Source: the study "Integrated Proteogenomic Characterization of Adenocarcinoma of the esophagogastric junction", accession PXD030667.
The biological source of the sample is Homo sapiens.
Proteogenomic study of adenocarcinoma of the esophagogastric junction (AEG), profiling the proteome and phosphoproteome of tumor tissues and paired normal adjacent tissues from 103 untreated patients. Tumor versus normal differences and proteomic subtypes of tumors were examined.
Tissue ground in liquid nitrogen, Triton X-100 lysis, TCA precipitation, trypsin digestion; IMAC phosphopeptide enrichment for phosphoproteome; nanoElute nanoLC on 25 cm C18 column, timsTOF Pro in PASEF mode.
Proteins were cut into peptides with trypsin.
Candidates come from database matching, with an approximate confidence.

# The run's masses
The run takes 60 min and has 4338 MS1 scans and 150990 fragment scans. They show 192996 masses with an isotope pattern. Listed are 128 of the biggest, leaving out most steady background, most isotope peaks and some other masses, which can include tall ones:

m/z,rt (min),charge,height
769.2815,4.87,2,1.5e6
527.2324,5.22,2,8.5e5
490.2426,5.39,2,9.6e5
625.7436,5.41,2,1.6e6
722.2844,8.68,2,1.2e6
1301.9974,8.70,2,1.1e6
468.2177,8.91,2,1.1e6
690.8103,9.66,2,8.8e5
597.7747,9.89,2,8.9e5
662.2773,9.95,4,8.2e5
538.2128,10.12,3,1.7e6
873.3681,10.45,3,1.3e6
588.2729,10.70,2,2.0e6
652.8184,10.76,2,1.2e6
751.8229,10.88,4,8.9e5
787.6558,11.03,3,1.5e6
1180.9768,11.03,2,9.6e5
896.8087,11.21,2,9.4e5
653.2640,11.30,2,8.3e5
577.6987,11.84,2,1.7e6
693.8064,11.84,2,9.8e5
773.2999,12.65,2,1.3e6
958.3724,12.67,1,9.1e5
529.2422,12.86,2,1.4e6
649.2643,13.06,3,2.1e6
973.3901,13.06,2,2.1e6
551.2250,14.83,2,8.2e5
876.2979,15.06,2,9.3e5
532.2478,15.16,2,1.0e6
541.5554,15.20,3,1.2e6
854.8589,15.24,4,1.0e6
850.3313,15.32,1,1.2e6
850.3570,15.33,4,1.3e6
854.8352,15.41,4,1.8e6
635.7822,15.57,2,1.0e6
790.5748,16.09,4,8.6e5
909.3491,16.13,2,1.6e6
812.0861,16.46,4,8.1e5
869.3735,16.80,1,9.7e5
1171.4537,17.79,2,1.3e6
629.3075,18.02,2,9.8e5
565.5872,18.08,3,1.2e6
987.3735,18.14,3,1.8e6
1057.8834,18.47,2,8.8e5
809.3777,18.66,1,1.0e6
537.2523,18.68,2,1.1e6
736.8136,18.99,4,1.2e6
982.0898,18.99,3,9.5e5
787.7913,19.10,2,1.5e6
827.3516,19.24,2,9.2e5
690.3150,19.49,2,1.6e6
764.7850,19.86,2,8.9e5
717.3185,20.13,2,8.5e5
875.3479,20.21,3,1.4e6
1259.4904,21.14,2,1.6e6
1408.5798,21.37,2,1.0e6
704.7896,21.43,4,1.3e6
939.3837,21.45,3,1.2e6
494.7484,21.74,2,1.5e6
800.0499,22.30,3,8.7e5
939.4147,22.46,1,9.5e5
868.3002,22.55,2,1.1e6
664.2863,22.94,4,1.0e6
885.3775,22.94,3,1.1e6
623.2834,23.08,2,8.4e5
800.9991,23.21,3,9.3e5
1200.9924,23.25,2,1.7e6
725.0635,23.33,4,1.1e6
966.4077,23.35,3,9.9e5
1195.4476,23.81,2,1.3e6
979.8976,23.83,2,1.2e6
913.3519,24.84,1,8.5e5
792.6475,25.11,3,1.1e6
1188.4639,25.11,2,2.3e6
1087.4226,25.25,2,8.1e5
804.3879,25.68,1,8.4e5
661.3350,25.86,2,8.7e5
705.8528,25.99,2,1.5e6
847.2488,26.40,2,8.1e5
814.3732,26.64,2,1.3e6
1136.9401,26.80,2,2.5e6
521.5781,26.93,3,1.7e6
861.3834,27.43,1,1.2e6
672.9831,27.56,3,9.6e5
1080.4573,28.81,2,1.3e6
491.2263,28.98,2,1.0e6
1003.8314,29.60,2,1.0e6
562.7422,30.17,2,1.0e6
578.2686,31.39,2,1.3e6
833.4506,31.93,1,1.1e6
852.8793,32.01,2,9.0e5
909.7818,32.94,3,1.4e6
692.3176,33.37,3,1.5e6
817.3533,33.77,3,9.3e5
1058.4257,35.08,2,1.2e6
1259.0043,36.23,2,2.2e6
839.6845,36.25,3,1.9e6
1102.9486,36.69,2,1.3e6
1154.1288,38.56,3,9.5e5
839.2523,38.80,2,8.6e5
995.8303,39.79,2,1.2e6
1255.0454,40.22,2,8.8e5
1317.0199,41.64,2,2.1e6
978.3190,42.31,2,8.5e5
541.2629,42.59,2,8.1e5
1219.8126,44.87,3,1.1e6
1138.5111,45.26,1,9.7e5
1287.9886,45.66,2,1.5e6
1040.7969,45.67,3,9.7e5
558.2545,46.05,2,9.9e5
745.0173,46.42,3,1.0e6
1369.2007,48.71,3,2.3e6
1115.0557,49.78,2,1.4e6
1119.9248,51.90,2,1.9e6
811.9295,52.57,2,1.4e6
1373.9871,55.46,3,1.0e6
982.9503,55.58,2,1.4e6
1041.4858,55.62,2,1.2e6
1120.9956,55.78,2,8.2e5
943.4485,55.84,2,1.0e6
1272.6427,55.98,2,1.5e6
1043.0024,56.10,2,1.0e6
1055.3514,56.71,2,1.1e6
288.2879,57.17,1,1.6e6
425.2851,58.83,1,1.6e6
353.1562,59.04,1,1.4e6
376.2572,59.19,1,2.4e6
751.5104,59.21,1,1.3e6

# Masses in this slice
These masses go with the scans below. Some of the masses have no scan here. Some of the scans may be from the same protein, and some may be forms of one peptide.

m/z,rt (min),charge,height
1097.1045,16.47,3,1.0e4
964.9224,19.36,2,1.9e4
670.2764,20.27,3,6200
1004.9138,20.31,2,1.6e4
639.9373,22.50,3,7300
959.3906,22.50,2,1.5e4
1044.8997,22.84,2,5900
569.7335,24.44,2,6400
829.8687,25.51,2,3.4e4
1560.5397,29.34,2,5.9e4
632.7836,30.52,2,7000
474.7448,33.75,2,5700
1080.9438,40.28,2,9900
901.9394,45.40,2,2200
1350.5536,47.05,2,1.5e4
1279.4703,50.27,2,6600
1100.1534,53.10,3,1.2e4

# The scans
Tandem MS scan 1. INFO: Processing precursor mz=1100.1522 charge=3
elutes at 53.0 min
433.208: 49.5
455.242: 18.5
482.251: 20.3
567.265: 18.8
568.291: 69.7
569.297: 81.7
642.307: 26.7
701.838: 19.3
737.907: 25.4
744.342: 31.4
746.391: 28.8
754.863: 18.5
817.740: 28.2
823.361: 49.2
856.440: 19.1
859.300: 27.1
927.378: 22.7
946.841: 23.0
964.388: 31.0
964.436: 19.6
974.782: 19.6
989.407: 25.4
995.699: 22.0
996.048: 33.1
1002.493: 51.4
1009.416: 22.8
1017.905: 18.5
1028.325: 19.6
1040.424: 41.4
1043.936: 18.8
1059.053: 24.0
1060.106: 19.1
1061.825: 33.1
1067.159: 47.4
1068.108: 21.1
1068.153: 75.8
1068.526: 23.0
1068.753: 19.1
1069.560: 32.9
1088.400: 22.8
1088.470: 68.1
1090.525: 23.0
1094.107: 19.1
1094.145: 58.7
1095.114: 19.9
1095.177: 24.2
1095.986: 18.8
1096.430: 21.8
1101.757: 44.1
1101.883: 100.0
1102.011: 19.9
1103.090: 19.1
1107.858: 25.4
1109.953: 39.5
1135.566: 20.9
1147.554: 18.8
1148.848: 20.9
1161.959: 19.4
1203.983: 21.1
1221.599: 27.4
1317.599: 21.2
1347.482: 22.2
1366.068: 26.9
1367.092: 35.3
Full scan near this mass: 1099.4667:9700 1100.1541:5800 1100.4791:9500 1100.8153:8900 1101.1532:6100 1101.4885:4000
Peptide matches:
  LPELDPRGSDEENLDSETSAS[Phospho]TESLLEER (prob. 15%)
  LPELDPRGSDEENLDS[Phospho]ETSASTESLLEER (prob. 15%)
  LPELDPRGS[Phospho]DEENLDSETSASTESLLEER (prob. 10%)
  LPELDPRGSDEENLDSETS[Phospho]ASTESLLEER (prob. 10%)
  something else (prob. 50%)
Positional isomers that this scan does not fully resolve.
Protein: Unconventional myosin-IXb (MYO9B, Q13459), if the peptide is right
Ion assignments (best match):
b5	568.29
y6	746.39
precursor-H2O^3	1094.15
y19^2	1109.95
b22-NH3^2	1203.98
y24^2	1366.07

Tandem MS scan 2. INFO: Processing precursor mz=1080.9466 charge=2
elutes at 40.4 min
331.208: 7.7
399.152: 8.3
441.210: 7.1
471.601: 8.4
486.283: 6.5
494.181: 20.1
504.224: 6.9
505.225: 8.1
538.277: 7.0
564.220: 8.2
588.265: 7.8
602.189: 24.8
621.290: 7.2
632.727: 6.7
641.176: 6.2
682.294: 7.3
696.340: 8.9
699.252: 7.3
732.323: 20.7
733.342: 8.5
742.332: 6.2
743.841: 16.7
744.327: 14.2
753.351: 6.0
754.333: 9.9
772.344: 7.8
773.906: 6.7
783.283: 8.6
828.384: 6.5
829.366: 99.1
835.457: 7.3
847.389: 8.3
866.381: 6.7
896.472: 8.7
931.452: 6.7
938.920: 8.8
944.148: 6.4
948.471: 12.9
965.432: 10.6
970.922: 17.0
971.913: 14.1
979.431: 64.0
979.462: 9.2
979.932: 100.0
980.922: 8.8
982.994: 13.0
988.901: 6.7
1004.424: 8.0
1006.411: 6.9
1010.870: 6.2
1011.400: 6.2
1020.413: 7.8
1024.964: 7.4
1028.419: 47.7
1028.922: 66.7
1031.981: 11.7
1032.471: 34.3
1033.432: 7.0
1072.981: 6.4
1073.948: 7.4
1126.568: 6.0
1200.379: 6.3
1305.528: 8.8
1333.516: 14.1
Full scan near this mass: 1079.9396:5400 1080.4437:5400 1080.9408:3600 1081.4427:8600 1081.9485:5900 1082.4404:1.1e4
Peptide matches:
  RYS[Phospho]DPPTYC[Carbamidomethyl]LPPASGQTNG (prob. 35%)
  RY[Phospho]SDPPTYC[Carbamidomethyl]LPPASGQTNG (prob. 20%)
  something else (prob. 45%)
Positional isomers that this scan does not fully resolve.
Protein: Unconventional myosin-IXb (MYO9B, Q13459), if the peptide is right
Ion assignments (best match):
b4-H3PO4	504.22
b4	602.19
b5	699.25
y9	828.38
precursor-H3PO4^2	1031.98
a10	1305.53
b10	1333.52

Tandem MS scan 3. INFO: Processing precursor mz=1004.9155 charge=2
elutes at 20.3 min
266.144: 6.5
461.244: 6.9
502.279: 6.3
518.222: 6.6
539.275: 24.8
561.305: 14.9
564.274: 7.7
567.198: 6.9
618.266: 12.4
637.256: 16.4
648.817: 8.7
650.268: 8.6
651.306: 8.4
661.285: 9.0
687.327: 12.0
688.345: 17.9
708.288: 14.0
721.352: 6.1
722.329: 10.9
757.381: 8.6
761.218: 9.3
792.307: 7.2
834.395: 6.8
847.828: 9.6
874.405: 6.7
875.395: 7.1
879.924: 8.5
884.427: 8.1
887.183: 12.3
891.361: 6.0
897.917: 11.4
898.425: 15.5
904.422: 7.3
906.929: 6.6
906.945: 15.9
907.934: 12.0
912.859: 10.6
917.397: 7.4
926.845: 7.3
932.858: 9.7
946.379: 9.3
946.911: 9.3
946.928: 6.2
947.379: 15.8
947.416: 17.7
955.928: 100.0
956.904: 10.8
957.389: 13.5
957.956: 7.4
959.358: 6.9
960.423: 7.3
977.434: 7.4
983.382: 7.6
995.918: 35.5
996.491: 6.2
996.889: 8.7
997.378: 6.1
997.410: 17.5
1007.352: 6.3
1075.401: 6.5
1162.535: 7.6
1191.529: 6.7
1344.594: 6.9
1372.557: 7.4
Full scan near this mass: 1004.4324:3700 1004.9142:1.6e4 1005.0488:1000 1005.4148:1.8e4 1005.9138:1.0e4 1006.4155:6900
Peptide matches:
  SPLEHSS[Phospho]PEKEAPS[Phospho]PEK (prob. 75%)
  SPLEHS[Phospho]SPEKEAPS[Phospho]PEK (prob. 10%)
  something else (prob. 15%)
Positional isomers that this scan does not fully resolve.
Protein: Unconventional myosin-IXb (MYO9B, Q13459)
Ion assignments (best match):
y5-H3PO4	539.28
b5	564.27
y5	637.26
b6	651.31
y6	708.29
y14-NH3^2	847.83
y15^2	912.86
y8-H2O	947.42
precursor-H3PO4^2	955.93
precursor-H2O^2	995.92
y9-H3PO4	996.49
y10	1191.53
b12	1372.56

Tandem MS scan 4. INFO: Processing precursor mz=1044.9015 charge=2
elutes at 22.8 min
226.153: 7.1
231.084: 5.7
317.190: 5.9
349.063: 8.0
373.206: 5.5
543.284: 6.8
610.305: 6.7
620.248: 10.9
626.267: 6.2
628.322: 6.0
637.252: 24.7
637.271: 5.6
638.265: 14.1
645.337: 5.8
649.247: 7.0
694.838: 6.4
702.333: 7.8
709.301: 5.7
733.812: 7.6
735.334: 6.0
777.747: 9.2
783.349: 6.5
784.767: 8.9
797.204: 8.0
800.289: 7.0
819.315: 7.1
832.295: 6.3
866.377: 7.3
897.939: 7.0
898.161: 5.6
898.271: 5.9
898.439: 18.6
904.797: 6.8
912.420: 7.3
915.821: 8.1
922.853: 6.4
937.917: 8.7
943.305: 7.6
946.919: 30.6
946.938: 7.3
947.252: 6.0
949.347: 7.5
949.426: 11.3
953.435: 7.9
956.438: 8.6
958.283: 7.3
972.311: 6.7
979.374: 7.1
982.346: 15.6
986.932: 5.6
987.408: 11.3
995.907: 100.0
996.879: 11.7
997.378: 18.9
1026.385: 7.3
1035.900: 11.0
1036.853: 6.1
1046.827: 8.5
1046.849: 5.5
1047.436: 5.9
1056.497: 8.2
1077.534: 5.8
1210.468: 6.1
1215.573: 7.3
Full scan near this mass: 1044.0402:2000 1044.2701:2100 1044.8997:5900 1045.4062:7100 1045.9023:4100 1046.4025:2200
Peptide matches:
  S[Phospho]PLEHSS[Phospho]PEKEAPS[Phospho]PEK (prob. 35%)
  S[Phospho]PLEHS[Phospho]SPEKEAPS[Phospho]PEK (prob. 15%)
  something else (prob. 50%)
Positional isomers that this scan does not fully resolve.
Protein: Unconventional myosin-IXb (MYO9B, Q13459), if the peptide is right
Ion assignments (best match):
y3	373.21
y5	637.25
b7-H3PO4	800.29
y7-H2O	819.32
b7	898.27
y16-H3PO4^2	912.42
b16-H3PO4^2	922.85
precursor-H3PO4^2	995.91
b9-H3PO4	1026.39
precursor-H2O^2	1035.90

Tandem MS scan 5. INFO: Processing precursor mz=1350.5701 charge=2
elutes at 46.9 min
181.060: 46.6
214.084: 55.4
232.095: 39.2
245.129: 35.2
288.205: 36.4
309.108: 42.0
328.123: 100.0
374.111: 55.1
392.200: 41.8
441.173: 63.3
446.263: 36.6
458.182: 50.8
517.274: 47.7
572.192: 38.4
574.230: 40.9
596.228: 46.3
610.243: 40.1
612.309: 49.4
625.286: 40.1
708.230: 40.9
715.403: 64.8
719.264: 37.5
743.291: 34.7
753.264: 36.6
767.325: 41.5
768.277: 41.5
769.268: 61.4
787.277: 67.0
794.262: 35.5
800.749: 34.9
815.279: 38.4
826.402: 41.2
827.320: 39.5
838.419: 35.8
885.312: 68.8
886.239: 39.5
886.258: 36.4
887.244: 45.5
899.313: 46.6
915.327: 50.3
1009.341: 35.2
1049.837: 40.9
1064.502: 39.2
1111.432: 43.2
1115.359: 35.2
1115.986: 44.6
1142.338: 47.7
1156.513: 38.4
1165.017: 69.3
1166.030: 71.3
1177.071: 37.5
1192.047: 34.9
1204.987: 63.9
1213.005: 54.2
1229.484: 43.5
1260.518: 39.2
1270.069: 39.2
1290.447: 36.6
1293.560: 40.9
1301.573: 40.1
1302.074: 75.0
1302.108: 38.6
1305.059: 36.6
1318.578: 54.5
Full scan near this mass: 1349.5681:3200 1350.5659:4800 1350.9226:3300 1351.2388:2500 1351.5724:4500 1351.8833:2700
Peptide matches:
  M[Oxidation]KPPAAC[Carbamidomethyl]AGDMADAAS[Phospho]PC[Carbamidomethyl]SVVNDLR (prob. 30%)
  M[Oxidation]KPPAAC[Carbamidomethyl]AGDMADAASPC[Carbamidomethyl]S[Phospho]VVNDLR (prob. 25%)
  MKPPAAC[Carbamidomethyl]AGDM[Oxidation]ADAAS[Phospho]PC[Carbamidomethyl]SVVNDLR (prob. 5%)
  something else (prob. 40%)
Positional isomers that this scan does not fully resolve.
Protein: Thimet oligopeptidase (THOP1, P52888), if the peptide is right
Ion assignments (best match):
y2	288.21
y4	517.27
b6	612.31
y6	715.40
y23^2	1213.01
precursor-H3PO4^2	1301.57
precursor-H3PO4^2 M+1	1302.07
precursor-CH4SO^2	1318.58

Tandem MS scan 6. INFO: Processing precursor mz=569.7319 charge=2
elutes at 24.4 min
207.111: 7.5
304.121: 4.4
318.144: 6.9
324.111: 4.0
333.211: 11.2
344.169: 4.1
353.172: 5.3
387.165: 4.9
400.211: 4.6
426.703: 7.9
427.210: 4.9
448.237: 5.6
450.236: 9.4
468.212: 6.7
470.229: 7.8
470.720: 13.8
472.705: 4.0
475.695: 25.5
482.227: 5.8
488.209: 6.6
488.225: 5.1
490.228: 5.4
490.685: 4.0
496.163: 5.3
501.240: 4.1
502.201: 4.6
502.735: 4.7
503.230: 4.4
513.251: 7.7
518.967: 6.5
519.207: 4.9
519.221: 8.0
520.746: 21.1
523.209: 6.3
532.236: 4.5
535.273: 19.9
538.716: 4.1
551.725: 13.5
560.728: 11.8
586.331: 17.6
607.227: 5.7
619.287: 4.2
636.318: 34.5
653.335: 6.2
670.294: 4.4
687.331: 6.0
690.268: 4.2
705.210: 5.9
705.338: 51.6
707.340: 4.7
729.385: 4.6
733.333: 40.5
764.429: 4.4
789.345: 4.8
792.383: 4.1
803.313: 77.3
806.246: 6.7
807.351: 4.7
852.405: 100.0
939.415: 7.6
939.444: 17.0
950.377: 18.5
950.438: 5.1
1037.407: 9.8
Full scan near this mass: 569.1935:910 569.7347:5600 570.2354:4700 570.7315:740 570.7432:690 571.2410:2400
Peptide matches:
  TSFS[Phospho]TSDVSK (prob. 98%)
Protein: Unconventional myosin-IXb (MYO9B, Q13459)
Ion assignments:
b3-H2O	318.14
y3	333.21
y7-H3PO4^2	353.17
y8-H3PO4^2	426.70
y4	448.24
y9-H3PO4^2	470.23
y8^2	475.70
y9^2	519.21
precursor-H3PO4^2	520.75
y5	535.27
precursor-H2O^2	560.73
y6-NH3	619.29
y6	636.32
y7-H3PO4	705.34
y7	803.31
b7	806.25
b8-H3PO4	807.35
y8-H3PO4	852.41
y9-H3PO4	939.44
y8	950.38
y9	1037.41

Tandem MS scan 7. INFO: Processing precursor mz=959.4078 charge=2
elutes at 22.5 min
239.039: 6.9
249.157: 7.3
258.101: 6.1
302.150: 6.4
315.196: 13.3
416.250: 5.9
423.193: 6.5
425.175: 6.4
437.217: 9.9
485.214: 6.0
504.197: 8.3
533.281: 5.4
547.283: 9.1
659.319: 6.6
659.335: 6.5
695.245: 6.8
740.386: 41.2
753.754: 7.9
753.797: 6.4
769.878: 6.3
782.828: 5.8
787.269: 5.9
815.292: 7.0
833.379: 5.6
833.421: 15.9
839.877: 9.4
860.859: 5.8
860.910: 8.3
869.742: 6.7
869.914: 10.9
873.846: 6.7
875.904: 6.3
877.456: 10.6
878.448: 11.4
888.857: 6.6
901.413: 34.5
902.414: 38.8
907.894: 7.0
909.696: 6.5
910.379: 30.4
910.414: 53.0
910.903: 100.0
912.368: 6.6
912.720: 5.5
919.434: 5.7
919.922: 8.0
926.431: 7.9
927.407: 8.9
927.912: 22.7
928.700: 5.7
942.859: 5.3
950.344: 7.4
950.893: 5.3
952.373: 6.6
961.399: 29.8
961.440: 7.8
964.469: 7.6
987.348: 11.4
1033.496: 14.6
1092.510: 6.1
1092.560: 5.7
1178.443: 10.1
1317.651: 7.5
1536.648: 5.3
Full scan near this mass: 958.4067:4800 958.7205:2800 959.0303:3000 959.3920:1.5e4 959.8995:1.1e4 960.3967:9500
Peptide matches:
  AAGM[Oxidation]S[Phospho]SPGAQSHPEELPR (prob. 45%)
  AAGM[Oxidation]SS[Phospho]PGAQSHPEELPR (prob. 45%)
Positional isomers that this scan does not fully resolve.
Protein: Unconventional myosin-IXb (MYO9B, Q13459)
Ion assignments (best match):
y12^2	659.34
y6	740.39
y7	877.46
precursor-H3PO4^2	910.41
precursor-NH3^2	950.89
y8	964.47
y9	1092.56
b12	1178.44
y12	1317.65

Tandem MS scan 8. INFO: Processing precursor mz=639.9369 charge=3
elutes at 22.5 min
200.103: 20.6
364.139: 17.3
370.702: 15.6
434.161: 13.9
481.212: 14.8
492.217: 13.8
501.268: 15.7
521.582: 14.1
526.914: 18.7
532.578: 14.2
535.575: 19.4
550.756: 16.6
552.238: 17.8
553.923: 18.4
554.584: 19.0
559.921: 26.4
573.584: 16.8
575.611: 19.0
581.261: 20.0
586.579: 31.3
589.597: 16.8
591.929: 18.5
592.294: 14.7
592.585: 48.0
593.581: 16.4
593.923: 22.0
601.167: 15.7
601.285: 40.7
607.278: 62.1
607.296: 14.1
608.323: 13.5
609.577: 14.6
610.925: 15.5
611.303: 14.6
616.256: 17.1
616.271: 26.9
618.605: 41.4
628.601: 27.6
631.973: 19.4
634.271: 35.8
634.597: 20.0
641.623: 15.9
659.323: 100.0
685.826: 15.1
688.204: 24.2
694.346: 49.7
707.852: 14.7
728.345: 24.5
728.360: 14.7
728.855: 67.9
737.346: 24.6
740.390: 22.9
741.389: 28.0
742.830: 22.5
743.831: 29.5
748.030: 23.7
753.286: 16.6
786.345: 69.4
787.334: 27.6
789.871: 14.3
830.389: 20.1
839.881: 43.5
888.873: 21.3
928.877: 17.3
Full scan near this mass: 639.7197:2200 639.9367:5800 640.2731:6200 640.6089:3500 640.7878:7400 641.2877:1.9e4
Peptide matches:
  AAGM[Oxidation]SS[Phospho]PGAQSHPEELPR (prob. 85%)
  something else (prob. 15%)
Protein: Unconventional myosin-IXb (MYO9B, Q13459)
Ion assignments:
b3	200.10
y6^2	370.70
y16^3	592.59
b6	601.17
precursor-H3PO4^3	607.28
precursor-NH3^3	634.27
y12^2	659.32
y6	740.39
y13^2	742.83
y14^2	786.35

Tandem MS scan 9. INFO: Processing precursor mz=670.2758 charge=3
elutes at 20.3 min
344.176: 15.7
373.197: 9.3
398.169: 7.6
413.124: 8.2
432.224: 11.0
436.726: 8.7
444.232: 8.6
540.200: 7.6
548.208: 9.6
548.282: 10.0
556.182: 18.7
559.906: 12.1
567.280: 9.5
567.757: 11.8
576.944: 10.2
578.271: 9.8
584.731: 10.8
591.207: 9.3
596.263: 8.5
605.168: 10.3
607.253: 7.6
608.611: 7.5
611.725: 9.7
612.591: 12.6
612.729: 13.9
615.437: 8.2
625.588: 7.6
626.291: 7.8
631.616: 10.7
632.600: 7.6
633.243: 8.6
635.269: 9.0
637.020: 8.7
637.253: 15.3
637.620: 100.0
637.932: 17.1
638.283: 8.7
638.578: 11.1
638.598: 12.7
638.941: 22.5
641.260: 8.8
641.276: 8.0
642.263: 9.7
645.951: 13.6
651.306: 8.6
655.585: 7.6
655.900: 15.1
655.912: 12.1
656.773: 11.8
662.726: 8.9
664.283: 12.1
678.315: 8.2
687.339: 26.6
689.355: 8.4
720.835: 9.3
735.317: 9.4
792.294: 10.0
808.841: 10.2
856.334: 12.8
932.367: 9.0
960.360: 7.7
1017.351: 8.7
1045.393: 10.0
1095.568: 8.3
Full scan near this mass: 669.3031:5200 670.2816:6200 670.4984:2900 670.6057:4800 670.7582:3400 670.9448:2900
Peptide matches:
  SPLEHSS[Phospho]PEKEAPS[Phospho]PEK (prob. 85%)
  something else (prob. 15%)
Protein: Unconventional myosin-IXb (MYO9B, Q13459)
Ion assignments:
y4	540.20
y10^2	596.26
y5	637.25
precursor-H3PO4^3	637.62
b11-H2O^2	642.26
b6	651.31
precursor-H2O^3	664.28
b13^2	735.32
y14^2	856.33

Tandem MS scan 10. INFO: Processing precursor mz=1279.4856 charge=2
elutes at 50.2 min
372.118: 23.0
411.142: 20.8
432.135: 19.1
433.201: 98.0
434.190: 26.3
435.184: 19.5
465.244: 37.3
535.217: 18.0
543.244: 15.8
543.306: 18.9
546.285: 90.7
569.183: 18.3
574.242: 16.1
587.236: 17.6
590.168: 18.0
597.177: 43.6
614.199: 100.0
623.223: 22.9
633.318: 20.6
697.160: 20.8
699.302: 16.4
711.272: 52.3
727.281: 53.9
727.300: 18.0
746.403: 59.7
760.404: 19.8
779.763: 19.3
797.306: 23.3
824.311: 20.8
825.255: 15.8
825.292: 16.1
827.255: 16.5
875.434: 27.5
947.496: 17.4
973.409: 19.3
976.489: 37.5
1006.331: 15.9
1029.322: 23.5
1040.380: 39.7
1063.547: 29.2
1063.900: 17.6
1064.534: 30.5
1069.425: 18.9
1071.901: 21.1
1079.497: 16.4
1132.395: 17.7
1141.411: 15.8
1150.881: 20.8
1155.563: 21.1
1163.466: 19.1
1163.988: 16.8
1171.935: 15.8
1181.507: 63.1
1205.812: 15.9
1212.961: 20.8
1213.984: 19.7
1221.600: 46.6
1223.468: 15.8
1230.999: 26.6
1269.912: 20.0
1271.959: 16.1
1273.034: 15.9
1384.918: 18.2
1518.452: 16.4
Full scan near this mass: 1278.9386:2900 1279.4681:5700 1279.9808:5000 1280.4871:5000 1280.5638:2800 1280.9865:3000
Peptide matches:
  GS[Phospho]DEENLDS[Phospho]ETSASTESLLEER (prob. 55%)
  GS[Phospho]DEENLDSET[Phospho]SASTESLLEER (prob. 20%)
  GSDEENLDS[Phospho]ET[Phospho]SASTESLLEER (prob. 5%)
  something else (prob. 20%)
Positional isomers that this scan does not fully resolve.
Protein: Unconventional myosin-IXb (MYO9B, Q13459), if the peptide is right
Ion assignments (best match):
y3	433.20
y4	546.29
b6-H3PO4	614.20
b7-H3PO4	727.28
y6	746.40
b7	825.26
y7	875.43
y8	976.49
y9	1063.55
y11	1221.60

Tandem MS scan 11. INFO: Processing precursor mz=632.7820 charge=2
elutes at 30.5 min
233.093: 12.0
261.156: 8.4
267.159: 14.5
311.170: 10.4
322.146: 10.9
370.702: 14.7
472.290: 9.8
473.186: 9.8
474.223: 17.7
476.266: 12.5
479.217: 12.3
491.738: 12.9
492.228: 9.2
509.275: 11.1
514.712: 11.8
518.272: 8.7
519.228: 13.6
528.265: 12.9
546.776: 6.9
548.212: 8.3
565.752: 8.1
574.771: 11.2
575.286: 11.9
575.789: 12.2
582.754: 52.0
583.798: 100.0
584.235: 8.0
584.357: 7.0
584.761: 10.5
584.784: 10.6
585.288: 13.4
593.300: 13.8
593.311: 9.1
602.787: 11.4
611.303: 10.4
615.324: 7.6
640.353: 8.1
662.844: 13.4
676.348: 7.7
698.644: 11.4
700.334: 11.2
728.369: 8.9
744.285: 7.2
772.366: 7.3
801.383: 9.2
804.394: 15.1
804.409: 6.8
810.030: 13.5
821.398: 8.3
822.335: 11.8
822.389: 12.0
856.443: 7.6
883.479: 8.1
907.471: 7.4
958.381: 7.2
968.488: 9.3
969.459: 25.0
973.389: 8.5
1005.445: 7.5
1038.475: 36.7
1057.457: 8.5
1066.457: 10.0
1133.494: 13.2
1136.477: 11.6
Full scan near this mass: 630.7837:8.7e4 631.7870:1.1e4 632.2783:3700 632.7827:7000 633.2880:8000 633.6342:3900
Peptide matches:
  KS[Phospho]FSQMISEK (prob. 65%)
  KSFS[Phospho]QMISEK (prob. 30%)
Positional isomers that this scan does not fully resolve.
Protein: Unconventional myosin-IXb (MYO9B, Q13459)
Ion assignments (best match):
y4	476.27
precursor-H3PO4^2	583.80
y7-H2O	804.39
b7-H3PO4	804.41
y7	822.39
y8	969.46
y9-H3PO4	1038.48
y9	1136.48

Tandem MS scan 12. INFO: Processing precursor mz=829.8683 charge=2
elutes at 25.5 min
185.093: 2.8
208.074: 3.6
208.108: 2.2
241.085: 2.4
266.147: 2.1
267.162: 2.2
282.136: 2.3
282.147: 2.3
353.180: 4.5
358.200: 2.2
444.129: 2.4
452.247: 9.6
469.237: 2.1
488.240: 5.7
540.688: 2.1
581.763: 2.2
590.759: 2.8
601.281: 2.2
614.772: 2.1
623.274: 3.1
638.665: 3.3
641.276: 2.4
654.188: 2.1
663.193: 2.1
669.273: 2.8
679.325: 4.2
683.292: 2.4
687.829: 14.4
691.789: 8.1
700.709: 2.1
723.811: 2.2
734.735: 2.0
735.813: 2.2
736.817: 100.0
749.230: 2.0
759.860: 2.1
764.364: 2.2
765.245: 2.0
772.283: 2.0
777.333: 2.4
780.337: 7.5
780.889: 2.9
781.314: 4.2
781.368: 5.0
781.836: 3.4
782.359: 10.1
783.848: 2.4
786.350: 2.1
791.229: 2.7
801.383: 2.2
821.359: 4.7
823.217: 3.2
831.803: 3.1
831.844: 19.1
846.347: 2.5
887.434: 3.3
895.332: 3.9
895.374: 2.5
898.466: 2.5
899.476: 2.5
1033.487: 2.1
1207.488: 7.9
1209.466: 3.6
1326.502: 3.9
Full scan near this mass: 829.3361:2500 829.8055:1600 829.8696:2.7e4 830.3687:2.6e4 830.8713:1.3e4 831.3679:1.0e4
Peptide matches:
  VSPPAPGSAPET[Phospho]PEDK (prob. 80%)
  VSPPAPGS[Phospho]APETPEDK (prob. 10%)
Positional isomers that this scan does not fully resolve.
Protein: Unconventional myosin-IXb (MYO9B, Q13459)
Ion assignments (best match):
int. SP	185.09
b3-H2O	266.15
int. SPP	282.15
int. SPPA	353.18
b5	452.25
y4	488.24
y14-H3PO4^2	687.83
y14^2	736.82
y15^2	780.34
precursor-H3PO4^2	780.89
precursor-NH3^2	821.36
y7	895.33
y11	1207.49

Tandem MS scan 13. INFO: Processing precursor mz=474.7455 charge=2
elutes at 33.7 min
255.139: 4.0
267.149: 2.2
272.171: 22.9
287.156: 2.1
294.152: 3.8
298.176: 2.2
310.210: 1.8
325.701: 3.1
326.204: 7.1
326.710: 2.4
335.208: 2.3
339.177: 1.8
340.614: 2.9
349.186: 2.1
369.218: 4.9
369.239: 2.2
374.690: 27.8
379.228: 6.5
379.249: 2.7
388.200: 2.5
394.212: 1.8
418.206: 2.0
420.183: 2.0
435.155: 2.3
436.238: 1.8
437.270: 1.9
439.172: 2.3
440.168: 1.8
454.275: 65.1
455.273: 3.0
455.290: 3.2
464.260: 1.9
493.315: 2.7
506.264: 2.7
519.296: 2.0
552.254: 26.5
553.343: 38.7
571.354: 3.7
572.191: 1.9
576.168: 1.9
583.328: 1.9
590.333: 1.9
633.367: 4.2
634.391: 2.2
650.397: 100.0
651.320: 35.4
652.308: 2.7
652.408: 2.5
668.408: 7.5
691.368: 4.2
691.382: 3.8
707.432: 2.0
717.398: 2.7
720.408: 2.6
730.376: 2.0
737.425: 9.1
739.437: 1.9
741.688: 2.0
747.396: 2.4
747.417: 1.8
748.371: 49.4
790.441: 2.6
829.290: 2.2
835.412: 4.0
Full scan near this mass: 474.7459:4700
Peptide matches:
  LSPVIS[Phospho]PR (prob. 99%)
Protein: Isoform 5 of 3',5'-cyclic-AMP phosphodiesterase 4D (PDE4D, Q08499-6) (or a close relative)
Ion assignments:
y2	272.17
b3	298.18
int. PVI	310.21
y6-H3PO4^2	325.70
y7-H3PO4^2	369.22
y6^2	374.69
b4-H2O	379.23
y7^2	418.21
y3	439.17
y4-H3PO4	454.28
y4	552.25
y5-H3PO4	553.34
y6-H3PO4	650.40
y5	651.32
y7-H3PO4	737.43
y6	748.37
y7	835.41

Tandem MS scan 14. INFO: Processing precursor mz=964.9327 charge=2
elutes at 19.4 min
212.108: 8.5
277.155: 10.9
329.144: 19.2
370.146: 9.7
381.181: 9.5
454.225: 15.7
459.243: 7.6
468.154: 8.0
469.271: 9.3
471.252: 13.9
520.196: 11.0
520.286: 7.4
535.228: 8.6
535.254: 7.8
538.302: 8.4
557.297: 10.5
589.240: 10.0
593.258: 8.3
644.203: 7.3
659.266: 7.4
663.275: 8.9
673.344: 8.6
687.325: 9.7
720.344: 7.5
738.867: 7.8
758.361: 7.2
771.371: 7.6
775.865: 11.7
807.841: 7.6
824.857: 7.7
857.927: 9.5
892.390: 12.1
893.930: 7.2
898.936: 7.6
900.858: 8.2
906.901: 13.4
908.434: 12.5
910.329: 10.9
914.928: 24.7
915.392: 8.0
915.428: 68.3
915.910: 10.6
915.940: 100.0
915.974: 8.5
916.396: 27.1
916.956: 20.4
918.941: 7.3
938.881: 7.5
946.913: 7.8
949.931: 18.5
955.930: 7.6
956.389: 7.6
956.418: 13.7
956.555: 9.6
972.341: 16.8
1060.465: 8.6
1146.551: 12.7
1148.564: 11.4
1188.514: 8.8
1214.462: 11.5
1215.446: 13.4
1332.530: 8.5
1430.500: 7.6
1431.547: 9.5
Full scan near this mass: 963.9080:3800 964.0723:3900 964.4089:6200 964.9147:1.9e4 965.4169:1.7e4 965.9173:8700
Peptide matches:
  S[Phospho]PLEHSSPEKEAPSPEK (prob. 55%)
  something else (prob. 45%)
Protein: Unconventional myosin-IXb (MYO9B, Q13459), if the peptide is right
Ion assignments:
y5	557.30
b7-H3PO4	720.34
precursor-H3PO4^2	915.94
precursor-H2O^2	955.93
precursor-NH3^2	956.42

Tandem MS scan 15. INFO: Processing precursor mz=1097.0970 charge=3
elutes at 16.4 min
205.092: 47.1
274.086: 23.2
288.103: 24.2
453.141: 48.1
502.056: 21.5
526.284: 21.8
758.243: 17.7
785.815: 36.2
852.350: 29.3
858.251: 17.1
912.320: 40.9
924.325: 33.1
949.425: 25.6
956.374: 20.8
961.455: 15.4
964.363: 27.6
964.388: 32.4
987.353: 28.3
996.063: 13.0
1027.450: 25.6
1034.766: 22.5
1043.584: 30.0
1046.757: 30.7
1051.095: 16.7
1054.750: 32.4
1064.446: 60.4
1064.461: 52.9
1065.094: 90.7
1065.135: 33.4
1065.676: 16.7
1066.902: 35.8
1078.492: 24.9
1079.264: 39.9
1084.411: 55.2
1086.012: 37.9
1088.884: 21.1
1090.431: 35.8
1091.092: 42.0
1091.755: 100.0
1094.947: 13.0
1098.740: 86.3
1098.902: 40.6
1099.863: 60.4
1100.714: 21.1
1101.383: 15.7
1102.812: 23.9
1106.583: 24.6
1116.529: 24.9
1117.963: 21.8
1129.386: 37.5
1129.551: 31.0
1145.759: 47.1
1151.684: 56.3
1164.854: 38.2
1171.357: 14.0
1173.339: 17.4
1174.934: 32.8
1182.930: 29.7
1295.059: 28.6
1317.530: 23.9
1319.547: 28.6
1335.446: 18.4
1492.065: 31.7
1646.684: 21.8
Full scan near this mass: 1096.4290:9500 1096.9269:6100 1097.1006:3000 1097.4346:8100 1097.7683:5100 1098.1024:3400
Peptide matches: unassigned

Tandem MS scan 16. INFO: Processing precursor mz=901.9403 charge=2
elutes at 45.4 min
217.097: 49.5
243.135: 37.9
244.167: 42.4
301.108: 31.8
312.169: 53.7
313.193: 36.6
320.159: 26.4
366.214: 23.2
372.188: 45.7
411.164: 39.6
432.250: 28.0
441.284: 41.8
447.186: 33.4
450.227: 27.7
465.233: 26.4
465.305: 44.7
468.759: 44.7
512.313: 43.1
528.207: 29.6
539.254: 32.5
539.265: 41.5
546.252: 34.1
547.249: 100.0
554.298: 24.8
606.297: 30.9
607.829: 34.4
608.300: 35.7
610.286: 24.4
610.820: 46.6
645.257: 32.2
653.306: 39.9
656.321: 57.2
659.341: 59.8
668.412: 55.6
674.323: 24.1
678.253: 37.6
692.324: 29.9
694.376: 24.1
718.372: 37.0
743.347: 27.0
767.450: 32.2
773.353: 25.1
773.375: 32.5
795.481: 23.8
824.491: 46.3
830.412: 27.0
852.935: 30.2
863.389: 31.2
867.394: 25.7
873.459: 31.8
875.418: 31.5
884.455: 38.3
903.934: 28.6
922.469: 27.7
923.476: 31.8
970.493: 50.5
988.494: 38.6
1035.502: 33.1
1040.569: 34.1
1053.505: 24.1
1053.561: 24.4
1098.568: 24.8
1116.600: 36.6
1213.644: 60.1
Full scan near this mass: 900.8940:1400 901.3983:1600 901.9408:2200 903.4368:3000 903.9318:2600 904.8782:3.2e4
Peptide matches:
  LGFSSPYEGVLNKS[Phospho]PK (prob. 99%)
Protein: Unconventional myosin-IXb (MYO9B, Q13459)
Ion assignments:
y2	244.17
y3	411.16
y4-H3PO4	441.28
int. PYEG	447.19
y4	539.25
int. PYEGV	546.25
y5	653.31
y11^2	656.32
int. PYEGVL	659.34
y6-H3PO4	668.41
y13-H3PO4^2	694.38
y13^2	743.35
y8-H3PO4	824.49
precursor-H3PO4^2	852.94
b8-H2O	863.39
y8	922.47
y8 M+1	923.48
y10-H3PO4	1116.60
y11-H3PO4	1213.64

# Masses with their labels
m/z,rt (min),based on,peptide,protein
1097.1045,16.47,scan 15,unknown,-
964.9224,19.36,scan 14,S[Phospho]PLEHSSPEKEAPSPEK (uncertain),"MYO9B, if the peptide is right"
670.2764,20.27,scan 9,SPLEHSS[Phospho]PEKEAPS[Phospho]PEK,MYO9B
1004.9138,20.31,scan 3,SPLEHSS[Phospho]PEKEAPS[Phospho]PEK (site uncertain),MYO9B
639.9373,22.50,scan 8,AAGM[Oxidation]SS[Phospho]PGAQSHPEELPR,MYO9B
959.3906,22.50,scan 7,AAGM[Oxidation]S[Phospho]SPGAQSHPEELPR (site uncertain),MYO9B
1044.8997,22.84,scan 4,S[Phospho]PLEHSS[Phospho]PEKEAPS[Phospho]PEK (only a guess),"MYO9B, if the peptide is right"
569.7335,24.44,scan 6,TSFS[Phospho]TSDVSK,MYO9B
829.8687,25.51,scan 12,VSPPAPGSAPET[Phospho]PEDK (site uncertain),MYO9B
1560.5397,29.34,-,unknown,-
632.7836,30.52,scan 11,KS[Phospho]FSQMISEK (site uncertain),MYO9B
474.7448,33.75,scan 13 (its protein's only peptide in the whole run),LSPVIS[Phospho]PR,PDE4D (or a close relative) (rests on one peptide)
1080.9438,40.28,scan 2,RYS[Phospho]DPPTYC[Carbamidomethyl]LPPASGQTNG (only a guess),"MYO9B, if the peptide is right"
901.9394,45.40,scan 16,LGFSSPYEGVLNKS[Phospho]PK,MYO9B
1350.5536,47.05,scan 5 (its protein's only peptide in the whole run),M[Oxidation]KPPAAC[Carbamidomethyl]AGDMADAAS[Phospho]PC[Carbamidomethyl]SVVNDLR (only a guess),"THOP1, if the peptide is right (rests on one peptide)"
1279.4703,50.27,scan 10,GS[Phospho]DEENLDS[Phospho]ETSASTESLLEER (uncertain),"MYO9B, if the peptide is right"
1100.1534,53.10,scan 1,LPELDPRGSDEENLDSETSAS[Phospho]TESLLEER (only a guess),"MYO9B, if the peptide is right"

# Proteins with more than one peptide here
- Scans 3, 6, 7, 8, 9, 11, 12 and 16: 6 peptides of Unconventional myosin-IXb (MYO9B, Q13459). These scans cover residues 712-729, 1042-1051, 1109-1125, 1260-1275, 1353-1362 and 1922-1937 of its 2157 residues. Scans 1, 2, 4, 10 and 14 may belong here too.